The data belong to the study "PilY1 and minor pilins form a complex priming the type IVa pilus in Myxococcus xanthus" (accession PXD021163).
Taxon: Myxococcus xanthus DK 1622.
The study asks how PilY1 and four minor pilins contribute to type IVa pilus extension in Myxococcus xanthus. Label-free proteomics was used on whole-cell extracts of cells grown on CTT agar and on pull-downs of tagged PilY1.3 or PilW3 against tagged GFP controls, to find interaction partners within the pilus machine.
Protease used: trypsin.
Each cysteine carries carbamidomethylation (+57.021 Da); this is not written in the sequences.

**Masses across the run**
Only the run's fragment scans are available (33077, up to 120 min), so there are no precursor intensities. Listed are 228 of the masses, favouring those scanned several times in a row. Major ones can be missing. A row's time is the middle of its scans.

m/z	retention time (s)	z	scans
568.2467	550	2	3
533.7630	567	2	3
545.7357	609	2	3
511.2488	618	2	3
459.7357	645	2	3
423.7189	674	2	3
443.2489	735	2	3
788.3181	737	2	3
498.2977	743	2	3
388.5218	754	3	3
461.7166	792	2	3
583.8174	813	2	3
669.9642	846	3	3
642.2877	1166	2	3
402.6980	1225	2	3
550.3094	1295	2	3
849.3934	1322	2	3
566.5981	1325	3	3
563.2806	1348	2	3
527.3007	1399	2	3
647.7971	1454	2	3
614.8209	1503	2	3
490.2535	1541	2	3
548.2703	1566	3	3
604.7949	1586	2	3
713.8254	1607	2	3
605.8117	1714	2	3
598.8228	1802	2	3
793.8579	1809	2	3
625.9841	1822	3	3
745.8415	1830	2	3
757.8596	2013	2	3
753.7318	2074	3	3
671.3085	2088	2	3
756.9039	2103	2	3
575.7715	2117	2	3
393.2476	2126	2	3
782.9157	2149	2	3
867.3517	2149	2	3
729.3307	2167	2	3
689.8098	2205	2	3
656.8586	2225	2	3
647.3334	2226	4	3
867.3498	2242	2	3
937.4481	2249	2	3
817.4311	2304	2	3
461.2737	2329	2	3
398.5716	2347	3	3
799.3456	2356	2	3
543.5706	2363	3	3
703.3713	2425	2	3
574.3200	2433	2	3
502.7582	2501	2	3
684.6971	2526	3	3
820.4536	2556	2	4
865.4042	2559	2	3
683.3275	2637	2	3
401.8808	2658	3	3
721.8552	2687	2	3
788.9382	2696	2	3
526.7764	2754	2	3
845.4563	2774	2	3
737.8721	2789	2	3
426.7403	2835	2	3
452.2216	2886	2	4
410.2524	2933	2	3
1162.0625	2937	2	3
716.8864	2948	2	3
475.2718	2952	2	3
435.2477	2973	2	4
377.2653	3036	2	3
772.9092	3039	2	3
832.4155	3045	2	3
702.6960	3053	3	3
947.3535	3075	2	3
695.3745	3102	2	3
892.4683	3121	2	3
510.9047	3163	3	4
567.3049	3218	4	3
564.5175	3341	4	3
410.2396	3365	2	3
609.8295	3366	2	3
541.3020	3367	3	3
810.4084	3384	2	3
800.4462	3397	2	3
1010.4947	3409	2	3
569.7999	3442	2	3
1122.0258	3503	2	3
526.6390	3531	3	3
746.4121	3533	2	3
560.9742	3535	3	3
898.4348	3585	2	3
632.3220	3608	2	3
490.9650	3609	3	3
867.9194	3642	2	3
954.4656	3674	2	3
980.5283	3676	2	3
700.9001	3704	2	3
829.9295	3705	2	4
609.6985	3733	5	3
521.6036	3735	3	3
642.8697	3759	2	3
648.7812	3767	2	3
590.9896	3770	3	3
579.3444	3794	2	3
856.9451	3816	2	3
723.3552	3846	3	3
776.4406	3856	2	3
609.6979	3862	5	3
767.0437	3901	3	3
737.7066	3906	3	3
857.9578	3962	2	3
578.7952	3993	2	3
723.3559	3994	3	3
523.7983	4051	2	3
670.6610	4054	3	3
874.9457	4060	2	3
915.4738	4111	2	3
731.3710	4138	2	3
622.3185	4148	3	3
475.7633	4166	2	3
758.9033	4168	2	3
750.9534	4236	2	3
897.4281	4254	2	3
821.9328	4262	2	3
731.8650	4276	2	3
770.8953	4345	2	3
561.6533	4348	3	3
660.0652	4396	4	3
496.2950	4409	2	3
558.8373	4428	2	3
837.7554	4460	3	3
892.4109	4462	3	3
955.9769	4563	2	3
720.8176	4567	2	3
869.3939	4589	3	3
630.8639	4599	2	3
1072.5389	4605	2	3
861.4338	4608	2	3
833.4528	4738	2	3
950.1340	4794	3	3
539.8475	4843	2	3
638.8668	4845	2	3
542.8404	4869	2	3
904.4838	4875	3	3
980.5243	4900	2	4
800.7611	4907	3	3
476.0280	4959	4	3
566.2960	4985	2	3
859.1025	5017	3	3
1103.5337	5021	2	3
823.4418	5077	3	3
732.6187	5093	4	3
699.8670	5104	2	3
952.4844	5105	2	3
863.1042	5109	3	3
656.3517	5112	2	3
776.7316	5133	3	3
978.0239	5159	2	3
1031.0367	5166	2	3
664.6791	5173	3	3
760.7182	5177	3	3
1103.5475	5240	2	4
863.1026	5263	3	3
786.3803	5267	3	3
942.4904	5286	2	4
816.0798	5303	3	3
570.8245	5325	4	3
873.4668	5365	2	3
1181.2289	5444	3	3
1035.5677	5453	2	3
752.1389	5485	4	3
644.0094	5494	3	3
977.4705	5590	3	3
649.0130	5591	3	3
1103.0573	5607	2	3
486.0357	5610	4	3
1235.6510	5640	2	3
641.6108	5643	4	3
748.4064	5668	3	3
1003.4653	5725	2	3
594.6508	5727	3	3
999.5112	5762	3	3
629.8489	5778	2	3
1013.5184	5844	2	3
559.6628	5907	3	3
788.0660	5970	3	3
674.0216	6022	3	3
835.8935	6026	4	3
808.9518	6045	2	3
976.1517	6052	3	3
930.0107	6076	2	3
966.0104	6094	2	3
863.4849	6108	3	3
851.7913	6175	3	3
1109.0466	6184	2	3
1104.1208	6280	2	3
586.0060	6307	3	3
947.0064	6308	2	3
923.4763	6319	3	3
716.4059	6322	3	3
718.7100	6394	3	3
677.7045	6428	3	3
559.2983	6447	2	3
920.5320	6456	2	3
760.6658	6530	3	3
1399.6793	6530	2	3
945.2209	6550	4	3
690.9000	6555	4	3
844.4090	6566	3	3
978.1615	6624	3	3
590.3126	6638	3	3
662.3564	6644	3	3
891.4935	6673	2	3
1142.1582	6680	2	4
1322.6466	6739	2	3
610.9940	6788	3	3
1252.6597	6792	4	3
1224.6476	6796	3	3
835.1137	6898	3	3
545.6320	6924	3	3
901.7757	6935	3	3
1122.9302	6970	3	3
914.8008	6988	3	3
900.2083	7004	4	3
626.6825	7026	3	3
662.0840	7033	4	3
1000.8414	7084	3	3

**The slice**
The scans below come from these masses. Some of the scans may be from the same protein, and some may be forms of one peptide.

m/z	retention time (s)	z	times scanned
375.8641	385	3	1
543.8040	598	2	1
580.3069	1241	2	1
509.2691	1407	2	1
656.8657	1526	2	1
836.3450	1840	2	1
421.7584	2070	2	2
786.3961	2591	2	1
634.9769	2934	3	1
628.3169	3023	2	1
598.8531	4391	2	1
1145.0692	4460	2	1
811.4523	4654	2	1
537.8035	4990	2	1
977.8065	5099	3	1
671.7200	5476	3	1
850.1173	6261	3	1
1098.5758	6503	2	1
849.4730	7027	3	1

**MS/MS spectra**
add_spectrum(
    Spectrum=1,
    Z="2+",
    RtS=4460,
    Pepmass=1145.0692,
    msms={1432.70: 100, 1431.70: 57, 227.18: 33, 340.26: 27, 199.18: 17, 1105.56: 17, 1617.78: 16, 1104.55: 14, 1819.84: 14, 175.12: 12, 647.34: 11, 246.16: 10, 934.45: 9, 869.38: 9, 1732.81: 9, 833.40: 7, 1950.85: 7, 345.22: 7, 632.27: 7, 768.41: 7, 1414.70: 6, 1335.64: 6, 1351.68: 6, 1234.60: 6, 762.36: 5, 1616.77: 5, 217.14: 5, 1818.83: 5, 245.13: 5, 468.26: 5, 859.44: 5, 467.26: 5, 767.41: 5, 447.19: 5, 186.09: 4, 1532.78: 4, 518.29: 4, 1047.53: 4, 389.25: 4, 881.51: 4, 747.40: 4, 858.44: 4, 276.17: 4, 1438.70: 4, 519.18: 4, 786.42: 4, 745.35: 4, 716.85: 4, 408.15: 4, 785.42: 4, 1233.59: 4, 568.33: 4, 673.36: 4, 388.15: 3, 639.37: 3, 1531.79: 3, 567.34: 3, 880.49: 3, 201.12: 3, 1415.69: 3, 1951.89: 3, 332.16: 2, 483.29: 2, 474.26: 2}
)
Fragment assignments:
mz,ion
175.12,y1
276.17,y2
389.25,y3
518.29,y4
647.34,y5
762.36,y6
833.40,y7
934.45,y8
1047.53,y9
1104.55,y10
1233.59,y11
1431.70,y13
1616.77,y15
1818.83,y17
227.18,b2
340.26,b3
673.36,b6
858.44,b8
199.18,a2
186.09,int GQ
217.14,int LM-CO
245.13,int LM
332.16,int LMS
388.15,int SDGQ
447.19,int LMSD
859.44,b8 isotope
1105.56,y10 isotope
Proposed peptides:
#1 LILMSDGQPTEGLTADEELTR | 0.99

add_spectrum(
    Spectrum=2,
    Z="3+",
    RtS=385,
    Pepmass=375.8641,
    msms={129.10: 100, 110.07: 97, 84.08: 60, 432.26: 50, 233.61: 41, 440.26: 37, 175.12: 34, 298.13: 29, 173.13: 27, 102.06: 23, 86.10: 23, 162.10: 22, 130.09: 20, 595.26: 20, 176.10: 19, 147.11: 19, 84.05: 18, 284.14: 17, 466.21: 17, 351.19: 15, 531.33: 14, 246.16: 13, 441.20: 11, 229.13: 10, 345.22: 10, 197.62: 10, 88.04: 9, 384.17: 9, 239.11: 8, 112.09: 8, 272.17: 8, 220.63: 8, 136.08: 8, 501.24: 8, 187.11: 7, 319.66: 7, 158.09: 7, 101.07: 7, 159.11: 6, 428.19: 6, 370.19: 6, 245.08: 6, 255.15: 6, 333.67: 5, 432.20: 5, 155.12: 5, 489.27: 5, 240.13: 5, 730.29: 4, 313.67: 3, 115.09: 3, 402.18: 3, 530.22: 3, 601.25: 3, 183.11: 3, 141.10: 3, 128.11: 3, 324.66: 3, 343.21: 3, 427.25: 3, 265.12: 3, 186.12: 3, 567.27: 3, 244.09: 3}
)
Fragment assignments:
mz,ion
175.12,y1
246.16,y2
345.22,y3
432.26,y4
531.33,y5
351.19,b3
176.10,b3++
466.21,b4
233.61,b4++
595.26,b5
298.13,b5++
158.09,y1-NH3
229.13,y2-NH3
567.27,a5
370.19,p-NH3+++
159.11,int VS-CO
187.11,int VS
245.08,int DE
84.05,imm(E-H2O)
88.04,imm(D)
102.06,imm(E)
110.07,imm(H)
112.09,imm(R-NH3)
Proposed peptides:
#1 RGHDEVSVAR | 0.99

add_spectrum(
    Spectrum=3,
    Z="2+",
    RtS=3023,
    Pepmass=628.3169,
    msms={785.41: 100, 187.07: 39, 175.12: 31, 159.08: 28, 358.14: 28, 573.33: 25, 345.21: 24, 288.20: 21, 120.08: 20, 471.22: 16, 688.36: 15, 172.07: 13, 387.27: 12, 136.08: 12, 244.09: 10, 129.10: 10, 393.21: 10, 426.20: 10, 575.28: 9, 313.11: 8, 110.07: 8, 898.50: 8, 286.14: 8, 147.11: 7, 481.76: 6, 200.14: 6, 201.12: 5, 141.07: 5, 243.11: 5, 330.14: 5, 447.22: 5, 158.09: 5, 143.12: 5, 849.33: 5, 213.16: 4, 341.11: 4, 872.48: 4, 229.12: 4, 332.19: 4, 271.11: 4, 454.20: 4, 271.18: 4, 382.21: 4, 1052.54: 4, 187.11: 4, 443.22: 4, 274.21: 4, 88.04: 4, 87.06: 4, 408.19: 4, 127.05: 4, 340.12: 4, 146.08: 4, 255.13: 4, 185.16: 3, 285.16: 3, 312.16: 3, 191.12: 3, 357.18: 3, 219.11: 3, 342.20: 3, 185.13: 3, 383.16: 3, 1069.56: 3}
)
Fragment assignments:
mz,ion
175.12,y1
288.20,y2
387.27,y3
573.33,y5
688.36,y6
785.41,y7
393.21,y7++
898.50,y8
1069.56,y10
187.07,b2
244.09,b3
358.14,b4
471.22,b5
158.09,y1-NH3
271.18,y2-NH3
1052.54,y10-NH3
340.12,b4-H2O
341.11,b4-NH3
454.20,b5-NH3
88.04,a1
159.08,a2
330.14,a4
443.22,a5
172.07,int GN
185.16,int VL-CO
213.16,int VL
243.11,int AGN
285.16,int GNL
286.14,int ADV
382.21,int GNLP
87.06,imm(N)
Proposed peptides:
#1 DAGNLPDADVLR | 0.99

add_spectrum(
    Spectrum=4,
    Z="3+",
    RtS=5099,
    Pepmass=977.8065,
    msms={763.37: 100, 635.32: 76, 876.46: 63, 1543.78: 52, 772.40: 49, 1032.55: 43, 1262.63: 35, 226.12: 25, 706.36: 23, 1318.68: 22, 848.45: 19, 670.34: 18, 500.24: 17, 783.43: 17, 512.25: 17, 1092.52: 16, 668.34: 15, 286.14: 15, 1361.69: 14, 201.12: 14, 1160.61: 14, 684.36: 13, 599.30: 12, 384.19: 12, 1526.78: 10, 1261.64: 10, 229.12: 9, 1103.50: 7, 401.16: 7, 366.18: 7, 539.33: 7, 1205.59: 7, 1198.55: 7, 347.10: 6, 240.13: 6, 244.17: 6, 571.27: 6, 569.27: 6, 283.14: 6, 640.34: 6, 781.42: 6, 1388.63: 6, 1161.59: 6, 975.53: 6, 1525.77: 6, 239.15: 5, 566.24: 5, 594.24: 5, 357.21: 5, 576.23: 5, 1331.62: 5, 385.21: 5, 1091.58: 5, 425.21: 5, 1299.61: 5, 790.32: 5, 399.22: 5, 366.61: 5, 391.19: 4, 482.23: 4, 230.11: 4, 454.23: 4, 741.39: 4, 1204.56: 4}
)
Fragment assignments:
mz,ion
391.19,y3
635.32,y5
706.36,y6
763.37,y7
876.46,y8
975.53,y9
1032.55,y10
1160.61,y11
1261.64,y12
1318.68,y13
1543.78,y15
772.40,y15++
229.12,b2
286.14,b3
385.21,b4
500.24,b5
599.30,b6
670.34,b7
783.43,b8
1525.77,y15-H2O
482.23,b5-H2O
201.12,a2
357.21,a4
226.12,int PQ
230.11,int TQ
283.14,int PQG
347.10,int CDA
384.19,int PQGT
399.22,int DVAI
401.16,int EGVD
512.25,int PQGTQ
569.27,int PQGTQG
Proposed peptides:
#1 VEGVDVAICDACVPQGTQGVLGAPFSER | 0.99

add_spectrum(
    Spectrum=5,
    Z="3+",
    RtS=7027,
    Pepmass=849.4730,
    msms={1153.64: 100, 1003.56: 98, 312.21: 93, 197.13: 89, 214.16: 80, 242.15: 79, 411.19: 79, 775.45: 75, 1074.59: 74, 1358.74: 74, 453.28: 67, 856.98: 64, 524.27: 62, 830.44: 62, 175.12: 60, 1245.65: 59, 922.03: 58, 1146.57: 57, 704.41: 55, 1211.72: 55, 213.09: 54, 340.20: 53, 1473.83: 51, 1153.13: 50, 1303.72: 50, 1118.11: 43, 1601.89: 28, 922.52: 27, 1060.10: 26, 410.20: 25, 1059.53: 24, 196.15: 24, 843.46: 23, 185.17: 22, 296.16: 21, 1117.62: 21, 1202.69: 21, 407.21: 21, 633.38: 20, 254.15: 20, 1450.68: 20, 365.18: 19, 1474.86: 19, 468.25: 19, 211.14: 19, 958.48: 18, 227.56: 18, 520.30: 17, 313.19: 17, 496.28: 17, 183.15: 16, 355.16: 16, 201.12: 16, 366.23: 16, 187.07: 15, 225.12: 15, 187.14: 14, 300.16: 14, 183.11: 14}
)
Fragment assignments:
mz,ion
175.12,y1
407.21,y3
520.30,y4
633.38,y5
704.41,y6
775.45,y7
1074.59,y10
1202.69,y11
1303.72,y12
1473.83,y14
1601.89,y15
922.03,y17++
1003.56,y18++
1060.10,y19++
1117.62,y20++
1153.13,y21++
242.15,b2
313.19,b3
856.98,y16-NH3++
225.12,b2-NH3
296.16,b3-NH3
410.20,b4-H2O
411.19,b4-NH3
524.27,b5-NH3
214.16,a2
843.46,p-H2O+++
187.07,int AD
300.16,int LAD
1118.11,y20++ isotope
Proposed peptides:
#1 QLADIYLQQGLTKDALAALITMR | 0.99

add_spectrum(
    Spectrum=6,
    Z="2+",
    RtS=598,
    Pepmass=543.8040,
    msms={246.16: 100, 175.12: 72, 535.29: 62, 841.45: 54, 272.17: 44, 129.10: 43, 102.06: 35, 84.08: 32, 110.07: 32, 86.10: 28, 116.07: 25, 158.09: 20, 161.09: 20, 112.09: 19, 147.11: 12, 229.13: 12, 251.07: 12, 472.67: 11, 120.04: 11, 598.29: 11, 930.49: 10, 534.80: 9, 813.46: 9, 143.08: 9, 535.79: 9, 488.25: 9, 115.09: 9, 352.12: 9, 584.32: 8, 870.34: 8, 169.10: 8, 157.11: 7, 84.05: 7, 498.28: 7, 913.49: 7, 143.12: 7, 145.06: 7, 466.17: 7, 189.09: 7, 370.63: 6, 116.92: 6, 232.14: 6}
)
Fragment assignments:
mz,ion
175.12,y1
246.16,y2
930.49,y9
498.28,b5
841.45,b8
157.11,y1-H2O
158.09,y1-NH3
229.13,y2-NH3
913.49,y9-NH3
534.80,p-H2O++
535.29,p-NH3++
115.09,int AA-CO
143.08,int AA
84.05,imm(E-H2O)
86.10,imm(L/I)
102.06,imm(E)
112.09,imm(R-NH3)
Proposed peptides:
#1 RAQAALTEAR | 0.90

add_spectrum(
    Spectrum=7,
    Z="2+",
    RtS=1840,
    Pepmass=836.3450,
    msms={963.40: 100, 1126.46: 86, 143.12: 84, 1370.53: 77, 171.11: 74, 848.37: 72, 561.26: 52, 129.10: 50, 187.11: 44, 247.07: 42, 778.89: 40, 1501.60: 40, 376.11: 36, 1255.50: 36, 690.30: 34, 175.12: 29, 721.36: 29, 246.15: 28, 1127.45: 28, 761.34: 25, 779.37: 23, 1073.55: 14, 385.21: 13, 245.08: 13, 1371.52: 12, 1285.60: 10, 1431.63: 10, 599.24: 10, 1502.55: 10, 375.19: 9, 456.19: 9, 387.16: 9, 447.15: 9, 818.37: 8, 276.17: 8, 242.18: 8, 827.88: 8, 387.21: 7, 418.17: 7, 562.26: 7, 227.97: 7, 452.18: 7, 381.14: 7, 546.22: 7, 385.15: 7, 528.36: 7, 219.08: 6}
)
Fragment assignments:
mz,ion
175.12,y1
246.15,y2
375.19,y3
561.26,y5
690.30,y6
761.34,y7
848.37,y8
963.40,y9
1126.46,y10
1255.50,y11
1370.53,y12
1501.60,y13
171.11,b2
546.22,b5
143.12,a2
219.08,int MD-CO
245.08,int DE
247.07,int MD
376.11,int MDE
Proposed peptides:
#1 AVMDEYDSAEGEEAR | 0.99

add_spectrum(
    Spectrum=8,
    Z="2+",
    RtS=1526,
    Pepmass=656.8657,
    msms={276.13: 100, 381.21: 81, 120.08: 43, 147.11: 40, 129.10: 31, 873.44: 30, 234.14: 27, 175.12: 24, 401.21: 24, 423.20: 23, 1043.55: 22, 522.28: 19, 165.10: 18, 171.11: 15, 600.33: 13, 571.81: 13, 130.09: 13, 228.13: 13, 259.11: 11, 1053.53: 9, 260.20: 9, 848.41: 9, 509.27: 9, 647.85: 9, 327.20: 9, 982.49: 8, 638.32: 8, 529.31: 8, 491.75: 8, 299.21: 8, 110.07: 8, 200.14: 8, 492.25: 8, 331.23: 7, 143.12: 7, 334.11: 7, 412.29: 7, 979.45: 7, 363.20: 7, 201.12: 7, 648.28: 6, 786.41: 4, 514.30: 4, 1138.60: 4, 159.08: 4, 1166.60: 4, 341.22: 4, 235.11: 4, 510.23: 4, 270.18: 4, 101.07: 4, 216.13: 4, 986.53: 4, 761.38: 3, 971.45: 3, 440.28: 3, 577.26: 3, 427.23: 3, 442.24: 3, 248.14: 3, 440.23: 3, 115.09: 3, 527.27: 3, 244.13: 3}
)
Fragment assignments:
mz,ion
175.12,y1
401.21,y3
529.31,y4
786.41,y6
873.44,y7
986.53,y8
1043.55,y9
522.28,y9++
571.81,y10++
600.33,y11++
171.11,b2
270.18,b3
327.20,b4
440.28,b5
1138.60,b11
143.12,a2
299.21,a4
412.29,a5
647.85,p-H2O++
101.07,imm(Q)
Proposed peptides:
#1 LGVGLSEQKPER | 0.99

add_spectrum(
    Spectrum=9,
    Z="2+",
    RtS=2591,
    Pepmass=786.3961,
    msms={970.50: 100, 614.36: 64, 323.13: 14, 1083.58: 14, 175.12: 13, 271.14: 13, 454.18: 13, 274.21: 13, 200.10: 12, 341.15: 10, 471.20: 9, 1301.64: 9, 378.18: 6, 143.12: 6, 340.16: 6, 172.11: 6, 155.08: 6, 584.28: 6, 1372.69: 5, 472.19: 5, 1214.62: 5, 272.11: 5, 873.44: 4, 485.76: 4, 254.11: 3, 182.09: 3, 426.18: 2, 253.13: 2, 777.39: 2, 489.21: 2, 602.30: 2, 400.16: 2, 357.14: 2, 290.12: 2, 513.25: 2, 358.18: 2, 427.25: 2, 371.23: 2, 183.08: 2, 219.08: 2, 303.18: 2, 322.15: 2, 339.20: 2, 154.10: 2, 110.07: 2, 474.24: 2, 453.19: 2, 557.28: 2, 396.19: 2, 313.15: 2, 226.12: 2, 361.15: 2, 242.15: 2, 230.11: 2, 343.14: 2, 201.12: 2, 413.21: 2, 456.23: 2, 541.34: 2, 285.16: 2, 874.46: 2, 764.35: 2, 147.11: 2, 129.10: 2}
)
Fragment assignments:
mz,ion
175.12,y1
303.18,y2
614.36,y5
873.44,y8
970.50,y9
485.76,y9++
1083.58,y10
1214.62,y11
1301.64,y12
1372.69,y13
200.10,b2
271.14,b3
358.18,b4
489.21,b5
602.30,b6
182.09,b2-H2O
183.08,b2-NH3
253.13,b3-H2O
254.11,b3-NH3
340.16,b4-H2O
341.15,b4-NH3
471.20,b5-H2O
472.19,b5-NH3
584.28,b6-H2O
172.11,a2
777.39,p-H2O++
155.08,int PG
219.08,int SM
230.11,int AAS
242.15,int IQ
272.11,int ASM-H2O
290.12,int ASM
357.14,int PGSD
361.15,int AASM
Proposed peptides:
#1 QAASMLPGSDPTIQR | 0.99

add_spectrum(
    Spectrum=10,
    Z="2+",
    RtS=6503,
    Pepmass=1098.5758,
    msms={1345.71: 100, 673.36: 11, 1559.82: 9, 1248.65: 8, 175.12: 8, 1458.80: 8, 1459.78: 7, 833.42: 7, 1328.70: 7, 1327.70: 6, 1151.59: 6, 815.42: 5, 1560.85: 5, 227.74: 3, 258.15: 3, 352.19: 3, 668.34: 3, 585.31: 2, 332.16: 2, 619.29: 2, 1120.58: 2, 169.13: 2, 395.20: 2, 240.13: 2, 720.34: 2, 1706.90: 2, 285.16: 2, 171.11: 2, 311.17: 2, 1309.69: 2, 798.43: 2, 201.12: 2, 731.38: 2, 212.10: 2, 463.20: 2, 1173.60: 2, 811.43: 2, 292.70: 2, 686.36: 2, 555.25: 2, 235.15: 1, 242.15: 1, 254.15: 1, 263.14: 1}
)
Fragment assignments:
mz,ion
175.12,y1
395.20,y3
1151.59,y11
1248.65,y12
1345.71,y13
673.36,y13++
1458.80,y14
1559.82,y15
1706.90,y16
258.15,b3
1327.70,y13-H2O
1328.70,y13-NH3
240.13,b3-H2O
619.29,b6-H2O
720.34,b7-H2O
833.42,b8-H2O
171.11,int LG
201.12,int VT
332.16,int VTM
Proposed peptides:
#1 GVTMTFTLPPGTSLGEVLGYR | 0.90

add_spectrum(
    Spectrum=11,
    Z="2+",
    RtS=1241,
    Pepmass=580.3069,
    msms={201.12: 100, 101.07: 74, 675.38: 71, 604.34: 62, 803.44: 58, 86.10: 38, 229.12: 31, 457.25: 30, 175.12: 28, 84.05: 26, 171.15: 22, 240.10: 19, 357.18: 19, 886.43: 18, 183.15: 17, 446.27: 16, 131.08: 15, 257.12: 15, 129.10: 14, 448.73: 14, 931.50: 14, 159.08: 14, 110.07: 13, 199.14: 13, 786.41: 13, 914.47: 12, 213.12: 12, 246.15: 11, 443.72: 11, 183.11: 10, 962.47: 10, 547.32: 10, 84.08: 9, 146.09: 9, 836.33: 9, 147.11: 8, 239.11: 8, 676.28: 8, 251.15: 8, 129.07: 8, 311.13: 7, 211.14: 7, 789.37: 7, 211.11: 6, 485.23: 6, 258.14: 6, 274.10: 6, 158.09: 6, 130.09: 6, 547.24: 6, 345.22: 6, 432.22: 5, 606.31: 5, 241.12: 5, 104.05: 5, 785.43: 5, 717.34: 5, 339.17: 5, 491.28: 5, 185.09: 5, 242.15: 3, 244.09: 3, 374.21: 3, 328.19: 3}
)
Fragment assignments:
mz,ion
175.12,y1
246.15,y2
345.22,y3
446.27,y4
547.32,y5
604.34,y6
675.38,y7
803.44,y8
931.50,y9
229.12,b2
357.18,b3
485.23,b4
158.09,y1-NH3
785.43,y8-H2O
786.41,y8-NH3
457.25,y9-H2O++
211.11,b2-H2O
339.17,b3-H2O
201.12,a2
129.07,int AG
131.08,int GT-CO
159.08,int GT
242.15,int LQ
257.12,int QQ
84.05,imm(Q-NH3)
86.10,imm(L/I)
101.07,imm(Q)
Proposed peptides:
#1 DLQQAGTTVAR | 0.99

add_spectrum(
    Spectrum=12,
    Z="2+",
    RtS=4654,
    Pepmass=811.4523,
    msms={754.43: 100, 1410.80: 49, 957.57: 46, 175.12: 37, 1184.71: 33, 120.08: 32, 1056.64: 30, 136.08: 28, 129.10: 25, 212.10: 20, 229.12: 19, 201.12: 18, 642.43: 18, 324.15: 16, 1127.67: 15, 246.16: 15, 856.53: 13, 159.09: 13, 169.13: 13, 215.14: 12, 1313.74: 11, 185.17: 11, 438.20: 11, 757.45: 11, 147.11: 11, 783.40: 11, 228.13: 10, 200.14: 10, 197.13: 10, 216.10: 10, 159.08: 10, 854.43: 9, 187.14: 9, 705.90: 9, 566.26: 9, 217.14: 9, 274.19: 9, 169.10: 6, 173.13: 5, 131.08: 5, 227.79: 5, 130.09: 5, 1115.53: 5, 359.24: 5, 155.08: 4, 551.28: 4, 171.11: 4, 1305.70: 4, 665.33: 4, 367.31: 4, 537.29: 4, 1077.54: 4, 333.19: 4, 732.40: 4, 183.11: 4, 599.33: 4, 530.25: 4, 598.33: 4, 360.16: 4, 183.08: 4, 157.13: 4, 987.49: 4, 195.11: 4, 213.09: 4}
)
Fragment assignments:
mz,ion
175.12,y1
246.16,y2
359.24,y3
642.43,y6
757.45,y7
856.53,y8
957.57,y9
1056.64,y10
1127.67,y11
1184.71,y12
1313.74,y13
1410.80,y14
705.90,y14++
754.43,y15++
212.10,b3
438.20,b5
566.26,b7
665.33,b8
155.08,int GP
171.11,int AV
173.13,int VT-CO
183.11,int VT-H2O
195.11,int PP
201.12,int VT
228.13,int GAV
324.15,int PPE
551.28,int PPEGAV
Proposed peptides:
#1 GGPPEGAVTVDALVLAR | 0.99

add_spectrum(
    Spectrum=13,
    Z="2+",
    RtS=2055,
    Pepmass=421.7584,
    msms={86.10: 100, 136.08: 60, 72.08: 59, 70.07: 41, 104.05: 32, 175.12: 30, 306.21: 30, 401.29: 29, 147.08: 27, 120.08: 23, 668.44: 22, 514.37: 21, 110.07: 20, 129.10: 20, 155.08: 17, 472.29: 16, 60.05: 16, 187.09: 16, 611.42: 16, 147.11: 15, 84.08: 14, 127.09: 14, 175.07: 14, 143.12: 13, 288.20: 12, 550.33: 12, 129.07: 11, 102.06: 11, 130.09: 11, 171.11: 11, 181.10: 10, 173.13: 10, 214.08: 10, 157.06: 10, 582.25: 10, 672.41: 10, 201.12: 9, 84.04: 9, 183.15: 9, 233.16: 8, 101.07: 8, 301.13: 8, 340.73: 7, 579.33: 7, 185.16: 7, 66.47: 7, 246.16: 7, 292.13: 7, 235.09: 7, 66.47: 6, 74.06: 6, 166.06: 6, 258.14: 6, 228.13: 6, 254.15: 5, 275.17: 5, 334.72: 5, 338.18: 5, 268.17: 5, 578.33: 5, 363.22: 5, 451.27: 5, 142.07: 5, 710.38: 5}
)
Fragment assignments:
mz,ion
175.12,y1
288.20,y2
401.29,y3
514.37,y4
611.42,y5
306.21,y5++
668.44,y6
334.72,y6++
175.07,b2
157.06,b2-H2O
214.08,b3-H2O
60.05,a1
147.08,a2
268.17,int GPI
70.07,imm(P)
86.10,imm(L/I)
Proposed peptides:
#1 SSGPIIIR | 0.99

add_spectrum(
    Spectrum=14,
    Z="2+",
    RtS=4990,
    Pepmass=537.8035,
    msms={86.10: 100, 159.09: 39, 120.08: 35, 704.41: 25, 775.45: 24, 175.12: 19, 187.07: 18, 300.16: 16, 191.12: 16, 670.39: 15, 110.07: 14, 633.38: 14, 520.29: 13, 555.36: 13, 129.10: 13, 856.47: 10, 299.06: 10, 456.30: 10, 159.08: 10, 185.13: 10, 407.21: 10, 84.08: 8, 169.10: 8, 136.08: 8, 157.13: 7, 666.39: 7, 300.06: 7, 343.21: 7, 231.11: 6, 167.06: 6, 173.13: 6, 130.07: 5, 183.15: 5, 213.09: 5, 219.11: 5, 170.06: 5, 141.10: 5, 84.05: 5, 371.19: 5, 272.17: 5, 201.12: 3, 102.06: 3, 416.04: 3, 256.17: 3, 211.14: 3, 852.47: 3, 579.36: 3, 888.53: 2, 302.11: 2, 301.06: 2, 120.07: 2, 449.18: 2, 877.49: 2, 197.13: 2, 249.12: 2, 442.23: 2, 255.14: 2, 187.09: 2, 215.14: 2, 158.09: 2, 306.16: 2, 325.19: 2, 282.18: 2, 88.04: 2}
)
Against scan 5, this peptide measures about 1471.80 Da lighter. Shared peaks include scan 5's y1, y3, y4, y5, y6 and y7.
Fragment assignments:
mz,ion
175.12,y1
306.16,y2
407.21,y3
520.29,y4
633.38,y5
704.41,y6
775.45,y7
888.53,y8
187.07,b2
300.16,b3
371.19,b4
442.23,b5
158.09,y1-NH3
88.04,a1
159.08,a2
157.13,int AL-CO
185.13,int AL
197.13,int IT-H2O
215.14,int IT
256.17,int ALA
86.10,imm(L/I)
Proposed peptides:
#1 DALAALITMR | 0.99

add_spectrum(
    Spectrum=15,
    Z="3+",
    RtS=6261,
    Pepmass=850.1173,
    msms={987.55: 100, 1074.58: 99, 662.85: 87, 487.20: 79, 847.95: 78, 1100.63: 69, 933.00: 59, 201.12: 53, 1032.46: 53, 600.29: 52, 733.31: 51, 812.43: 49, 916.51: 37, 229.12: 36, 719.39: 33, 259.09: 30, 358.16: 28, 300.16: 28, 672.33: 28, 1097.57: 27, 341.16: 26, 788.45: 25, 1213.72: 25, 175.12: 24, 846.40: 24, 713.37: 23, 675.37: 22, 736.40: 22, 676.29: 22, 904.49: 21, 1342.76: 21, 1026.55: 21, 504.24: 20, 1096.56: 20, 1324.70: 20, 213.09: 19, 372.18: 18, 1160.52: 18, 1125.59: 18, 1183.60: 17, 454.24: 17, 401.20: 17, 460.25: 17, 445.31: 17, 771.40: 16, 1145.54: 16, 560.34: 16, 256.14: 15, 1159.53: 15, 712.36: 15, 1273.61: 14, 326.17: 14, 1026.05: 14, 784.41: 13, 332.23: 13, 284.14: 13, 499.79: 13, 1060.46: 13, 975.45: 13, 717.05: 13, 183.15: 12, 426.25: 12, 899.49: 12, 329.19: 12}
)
Fragment assignments:
mz,ion
175.12,y1
329.19,y3
499.79,y9++
1324.70,y13
662.85,y13++
719.39,y14++
812.43,y15++
847.95,y16++
904.49,y17++
933.00,y18++
1026.05,y19++
1074.58,y20++
300.16,b3
401.20,b4
341.16,int PWG
454.24,int PWGI
1026.55,y19++ isotope
Proposed peptides:
#1 GLETPWGIAWLPGGDALVTERPGR | 0.99

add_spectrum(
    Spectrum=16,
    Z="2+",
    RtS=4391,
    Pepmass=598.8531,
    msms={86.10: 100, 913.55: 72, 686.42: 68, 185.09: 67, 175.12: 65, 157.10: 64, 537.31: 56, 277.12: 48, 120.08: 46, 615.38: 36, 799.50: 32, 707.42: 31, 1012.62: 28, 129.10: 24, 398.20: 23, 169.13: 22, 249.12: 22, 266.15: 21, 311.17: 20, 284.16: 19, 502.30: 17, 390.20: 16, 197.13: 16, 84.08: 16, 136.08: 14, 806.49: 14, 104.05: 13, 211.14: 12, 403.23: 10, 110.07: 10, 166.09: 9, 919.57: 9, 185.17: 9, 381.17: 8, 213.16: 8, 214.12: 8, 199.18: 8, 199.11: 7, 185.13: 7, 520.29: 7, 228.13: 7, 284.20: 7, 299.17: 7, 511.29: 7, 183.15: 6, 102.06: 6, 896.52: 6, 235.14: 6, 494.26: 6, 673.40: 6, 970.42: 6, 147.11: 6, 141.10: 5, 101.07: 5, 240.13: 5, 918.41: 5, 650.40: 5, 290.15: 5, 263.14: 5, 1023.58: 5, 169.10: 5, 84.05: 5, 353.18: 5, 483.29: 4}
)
Fragment assignments:
mz,ion
175.12,y1
290.15,y2
403.23,y3
502.30,y4
615.38,y5
686.42,y6
799.50,y7
913.55,y8
1012.62,y9
185.09,b2
284.16,b3
398.20,b4
511.29,b5
896.52,y8-NH3
266.15,b3-H2O
381.17,b4-NH3
494.26,b5-NH3
157.10,a2
483.29,a5
169.13,int PV-CO
185.13,int LA
185.17,int LV-CO
197.13,int PV
213.16,int LV
214.12,int VN
228.13,int NL
284.20,int ALV
299.17,int NLA
311.17,int PVN
86.10,imm(L/I)
Proposed peptides:
#1 SPVNLALVIDR | 0.99

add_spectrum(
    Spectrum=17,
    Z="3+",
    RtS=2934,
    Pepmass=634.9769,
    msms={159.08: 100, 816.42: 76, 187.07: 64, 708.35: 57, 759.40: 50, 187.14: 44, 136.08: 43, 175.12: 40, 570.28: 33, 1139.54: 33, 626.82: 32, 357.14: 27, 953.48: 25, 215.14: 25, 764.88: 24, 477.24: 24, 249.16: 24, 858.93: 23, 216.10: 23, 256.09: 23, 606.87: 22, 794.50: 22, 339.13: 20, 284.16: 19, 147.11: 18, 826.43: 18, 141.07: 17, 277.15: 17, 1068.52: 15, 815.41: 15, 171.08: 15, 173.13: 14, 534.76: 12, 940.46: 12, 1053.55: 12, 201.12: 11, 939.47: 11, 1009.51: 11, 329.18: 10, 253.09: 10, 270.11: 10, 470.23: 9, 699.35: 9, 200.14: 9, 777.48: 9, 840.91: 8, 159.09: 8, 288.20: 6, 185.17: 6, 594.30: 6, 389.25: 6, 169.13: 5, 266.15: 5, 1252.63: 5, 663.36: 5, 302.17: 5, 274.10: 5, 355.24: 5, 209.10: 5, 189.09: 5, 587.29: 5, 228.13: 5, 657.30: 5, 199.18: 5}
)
Fragment assignments:
mz,ion
175.12,y1
288.20,y2
389.25,y3
759.40,y7
816.42,y8
953.48,y9
477.24,y9++
1068.52,y10
534.76,y10++
1139.54,y11
570.28,y11++
1252.63,y12
626.82,y12++
708.35,y13++
764.88,y14++
815.41,y15++
858.93,y16++
187.07,b2
274.10,b3
699.35,y13-H2O++
256.09,b3-H2O
357.14,b4-H2O
470.23,b5-H2O
159.08,a2
171.08,int ST-H2O
187.14,int TL-CO
189.09,int ST
215.14,int TL
249.16,int LY-CO
253.09,int DH
277.15,int LY
284.16,int STL-H2O
302.17,int STL
136.08,imm(Y)
Proposed peptides:
#1 DASTLYIADHGPSGETLR | 0.99

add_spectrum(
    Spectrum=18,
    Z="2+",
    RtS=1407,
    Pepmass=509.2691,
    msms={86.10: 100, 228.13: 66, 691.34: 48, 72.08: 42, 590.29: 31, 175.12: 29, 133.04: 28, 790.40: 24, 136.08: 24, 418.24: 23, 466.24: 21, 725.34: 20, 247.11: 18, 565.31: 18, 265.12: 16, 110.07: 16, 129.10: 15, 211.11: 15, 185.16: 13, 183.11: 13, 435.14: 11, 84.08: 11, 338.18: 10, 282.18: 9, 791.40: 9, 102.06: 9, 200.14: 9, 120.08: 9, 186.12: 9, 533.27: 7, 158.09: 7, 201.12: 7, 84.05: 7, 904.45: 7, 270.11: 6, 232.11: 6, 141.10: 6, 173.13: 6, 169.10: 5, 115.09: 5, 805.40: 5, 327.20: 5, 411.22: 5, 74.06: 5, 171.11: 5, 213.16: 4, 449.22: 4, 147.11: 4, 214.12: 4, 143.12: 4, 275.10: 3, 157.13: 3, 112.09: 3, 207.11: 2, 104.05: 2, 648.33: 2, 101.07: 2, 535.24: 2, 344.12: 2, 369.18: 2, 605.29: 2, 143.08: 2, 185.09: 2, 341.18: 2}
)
Fragment assignments:
mz,ion
175.12,y1
418.24,y4
533.27,y5
590.29,y6
691.34,y7
790.40,y8
904.45,y9
228.13,b2
327.20,b3
158.09,y1-NH3
211.11,b2-NH3
411.22,b4-NH3
200.14,a2
173.13,int VT-CO
183.11,int VT-H2O
186.12,int NV-CO
201.12,int VT
214.12,int NV
72.08,imm(V)
74.06,imm(T)
86.10,imm(L/I)
112.09,imm(R-NH3)
Proposed peptides:
#1 LNVTGDSVGR | 0.99

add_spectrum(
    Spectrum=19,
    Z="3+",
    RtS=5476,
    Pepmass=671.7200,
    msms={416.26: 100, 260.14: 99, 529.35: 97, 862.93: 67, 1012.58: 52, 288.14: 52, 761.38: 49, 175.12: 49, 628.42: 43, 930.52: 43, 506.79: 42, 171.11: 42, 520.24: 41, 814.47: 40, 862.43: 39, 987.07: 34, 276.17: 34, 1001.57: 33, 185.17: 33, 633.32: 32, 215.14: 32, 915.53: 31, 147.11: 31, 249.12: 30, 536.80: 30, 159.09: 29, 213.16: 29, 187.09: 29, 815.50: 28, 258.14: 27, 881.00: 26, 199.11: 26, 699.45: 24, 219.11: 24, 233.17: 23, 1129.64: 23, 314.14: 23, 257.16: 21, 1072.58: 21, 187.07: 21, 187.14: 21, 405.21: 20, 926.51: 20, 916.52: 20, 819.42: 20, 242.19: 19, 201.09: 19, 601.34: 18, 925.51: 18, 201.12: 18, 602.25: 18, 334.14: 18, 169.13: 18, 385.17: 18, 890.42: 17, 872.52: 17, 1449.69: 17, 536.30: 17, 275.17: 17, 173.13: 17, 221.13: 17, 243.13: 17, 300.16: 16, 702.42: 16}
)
Fragment assignments:
mz,ion
175.12,y1
416.26,y4
529.35,y5
628.42,y6
699.45,y7
814.47,y8
915.53,y9
1012.58,y10
506.79,y10++
242.19,b2
702.42,b6
815.50,b7
872.52,b8
1001.57,b9
300.16,int LGE
314.14,int PTD
385.17,int GEPT
Proposed peptides:
#1 LKAEIFLGEPTDAVLGLAR | 0.99

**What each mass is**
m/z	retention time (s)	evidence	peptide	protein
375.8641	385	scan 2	RGHDEVSVAR	Dehydrogenase, glucose/sorbosone family (Q1CXL1)
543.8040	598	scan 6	RAQAALTEAR	Conserved domain protein (Q1D2D2)
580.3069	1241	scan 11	DLQQAGTTVAR	von Willebrand factor type A domain protein (Q1D9B7)
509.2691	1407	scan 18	LNVTGDSVGR	von Willebrand factor type A domain protein (Q1D9B7)
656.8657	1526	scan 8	LGVGLSEQKPER	WD domain G-beta repeat protein (Q1DEA5)
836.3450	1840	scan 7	AVMDEYDSAEGEEAR	von Willebrand factor type A domain protein (Q1D9B7)
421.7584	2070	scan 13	SSGPIIIR	Conserved domain protein (Q1D2D2)
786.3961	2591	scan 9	QAASMLPGSDPTIQR	Conserved domain protein (Q1D2D2)
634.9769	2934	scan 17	DASTLYIADHGPSGETLR	Dehydrogenase, glucose/sorbosone family (Q1CXL1)
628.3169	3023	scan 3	DAGNLPDADVLR	Conserved domain protein (Q1D2D2)
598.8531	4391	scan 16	SPVNLALVIDR	von Willebrand factor type A domain protein (Q1D9B7)
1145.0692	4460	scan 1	LILMSDGQPTEGLTADEELTR	von Willebrand factor type A domain protein (Q1D9B7)
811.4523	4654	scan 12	GGPPEGAVTVDALVLAR	WD domain G-beta repeat protein (Q1DEA5)
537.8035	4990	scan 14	DALAALITMR	Conserved domain protein (Q1D2D2)
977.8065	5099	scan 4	VEGVDVAICDACVPQGTQGVLGAPFSER	WD domain G-beta repeat protein (Q1DEA5)
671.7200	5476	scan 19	LKAEIFLGEPTDAVLGLAR	HAMP domain/HD domain protein (Q1DAN3)
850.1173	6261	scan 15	GLETPWGIAWLPGGDALVTERPGR	Dehydrogenase, glucose/sorbosone family (Q1CXL1)
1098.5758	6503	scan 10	GVTMTFTLPPGTSLGEVLGYR	von Willebrand factor type A domain protein (Q1D9B7)
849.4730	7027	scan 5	QLADIYLQQGLTKDALAALITMR	Conserved domain protein (Q1D2D2)

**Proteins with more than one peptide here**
- Scans 1, 7, 10, 11, 16 and 18: 6 peptides of von Willebrand factor type A domain protein (MXAN_2537, Q1D9B7). These scans cover residues 93-103, 195-215, 268-299, 326-335 and 440-454 of its 476 residues.
- Scans 2, 15 and 17: 3 peptides of Dehydrogenase, glucose/sorbosone family (MXAN_6745, Q1CXL1). These scans cover residues 58-81 and 238-265 of its 387 residues.
- Scans 3, 5, 6, 9, 13 and 14: 6 peptides of Conserved domain protein (MXAN_5036, Q1D2D2). These scans cover residues 34-43, 94-143 and 431-438 of its 441 residues.
- Scans 4, 8 and 12: 3 peptides of WD domain G-beta repeat protein (MXAN_0752, Q1DEA5). These scans cover residues 313-340, 358-374 and 396-407 of its 547 residues.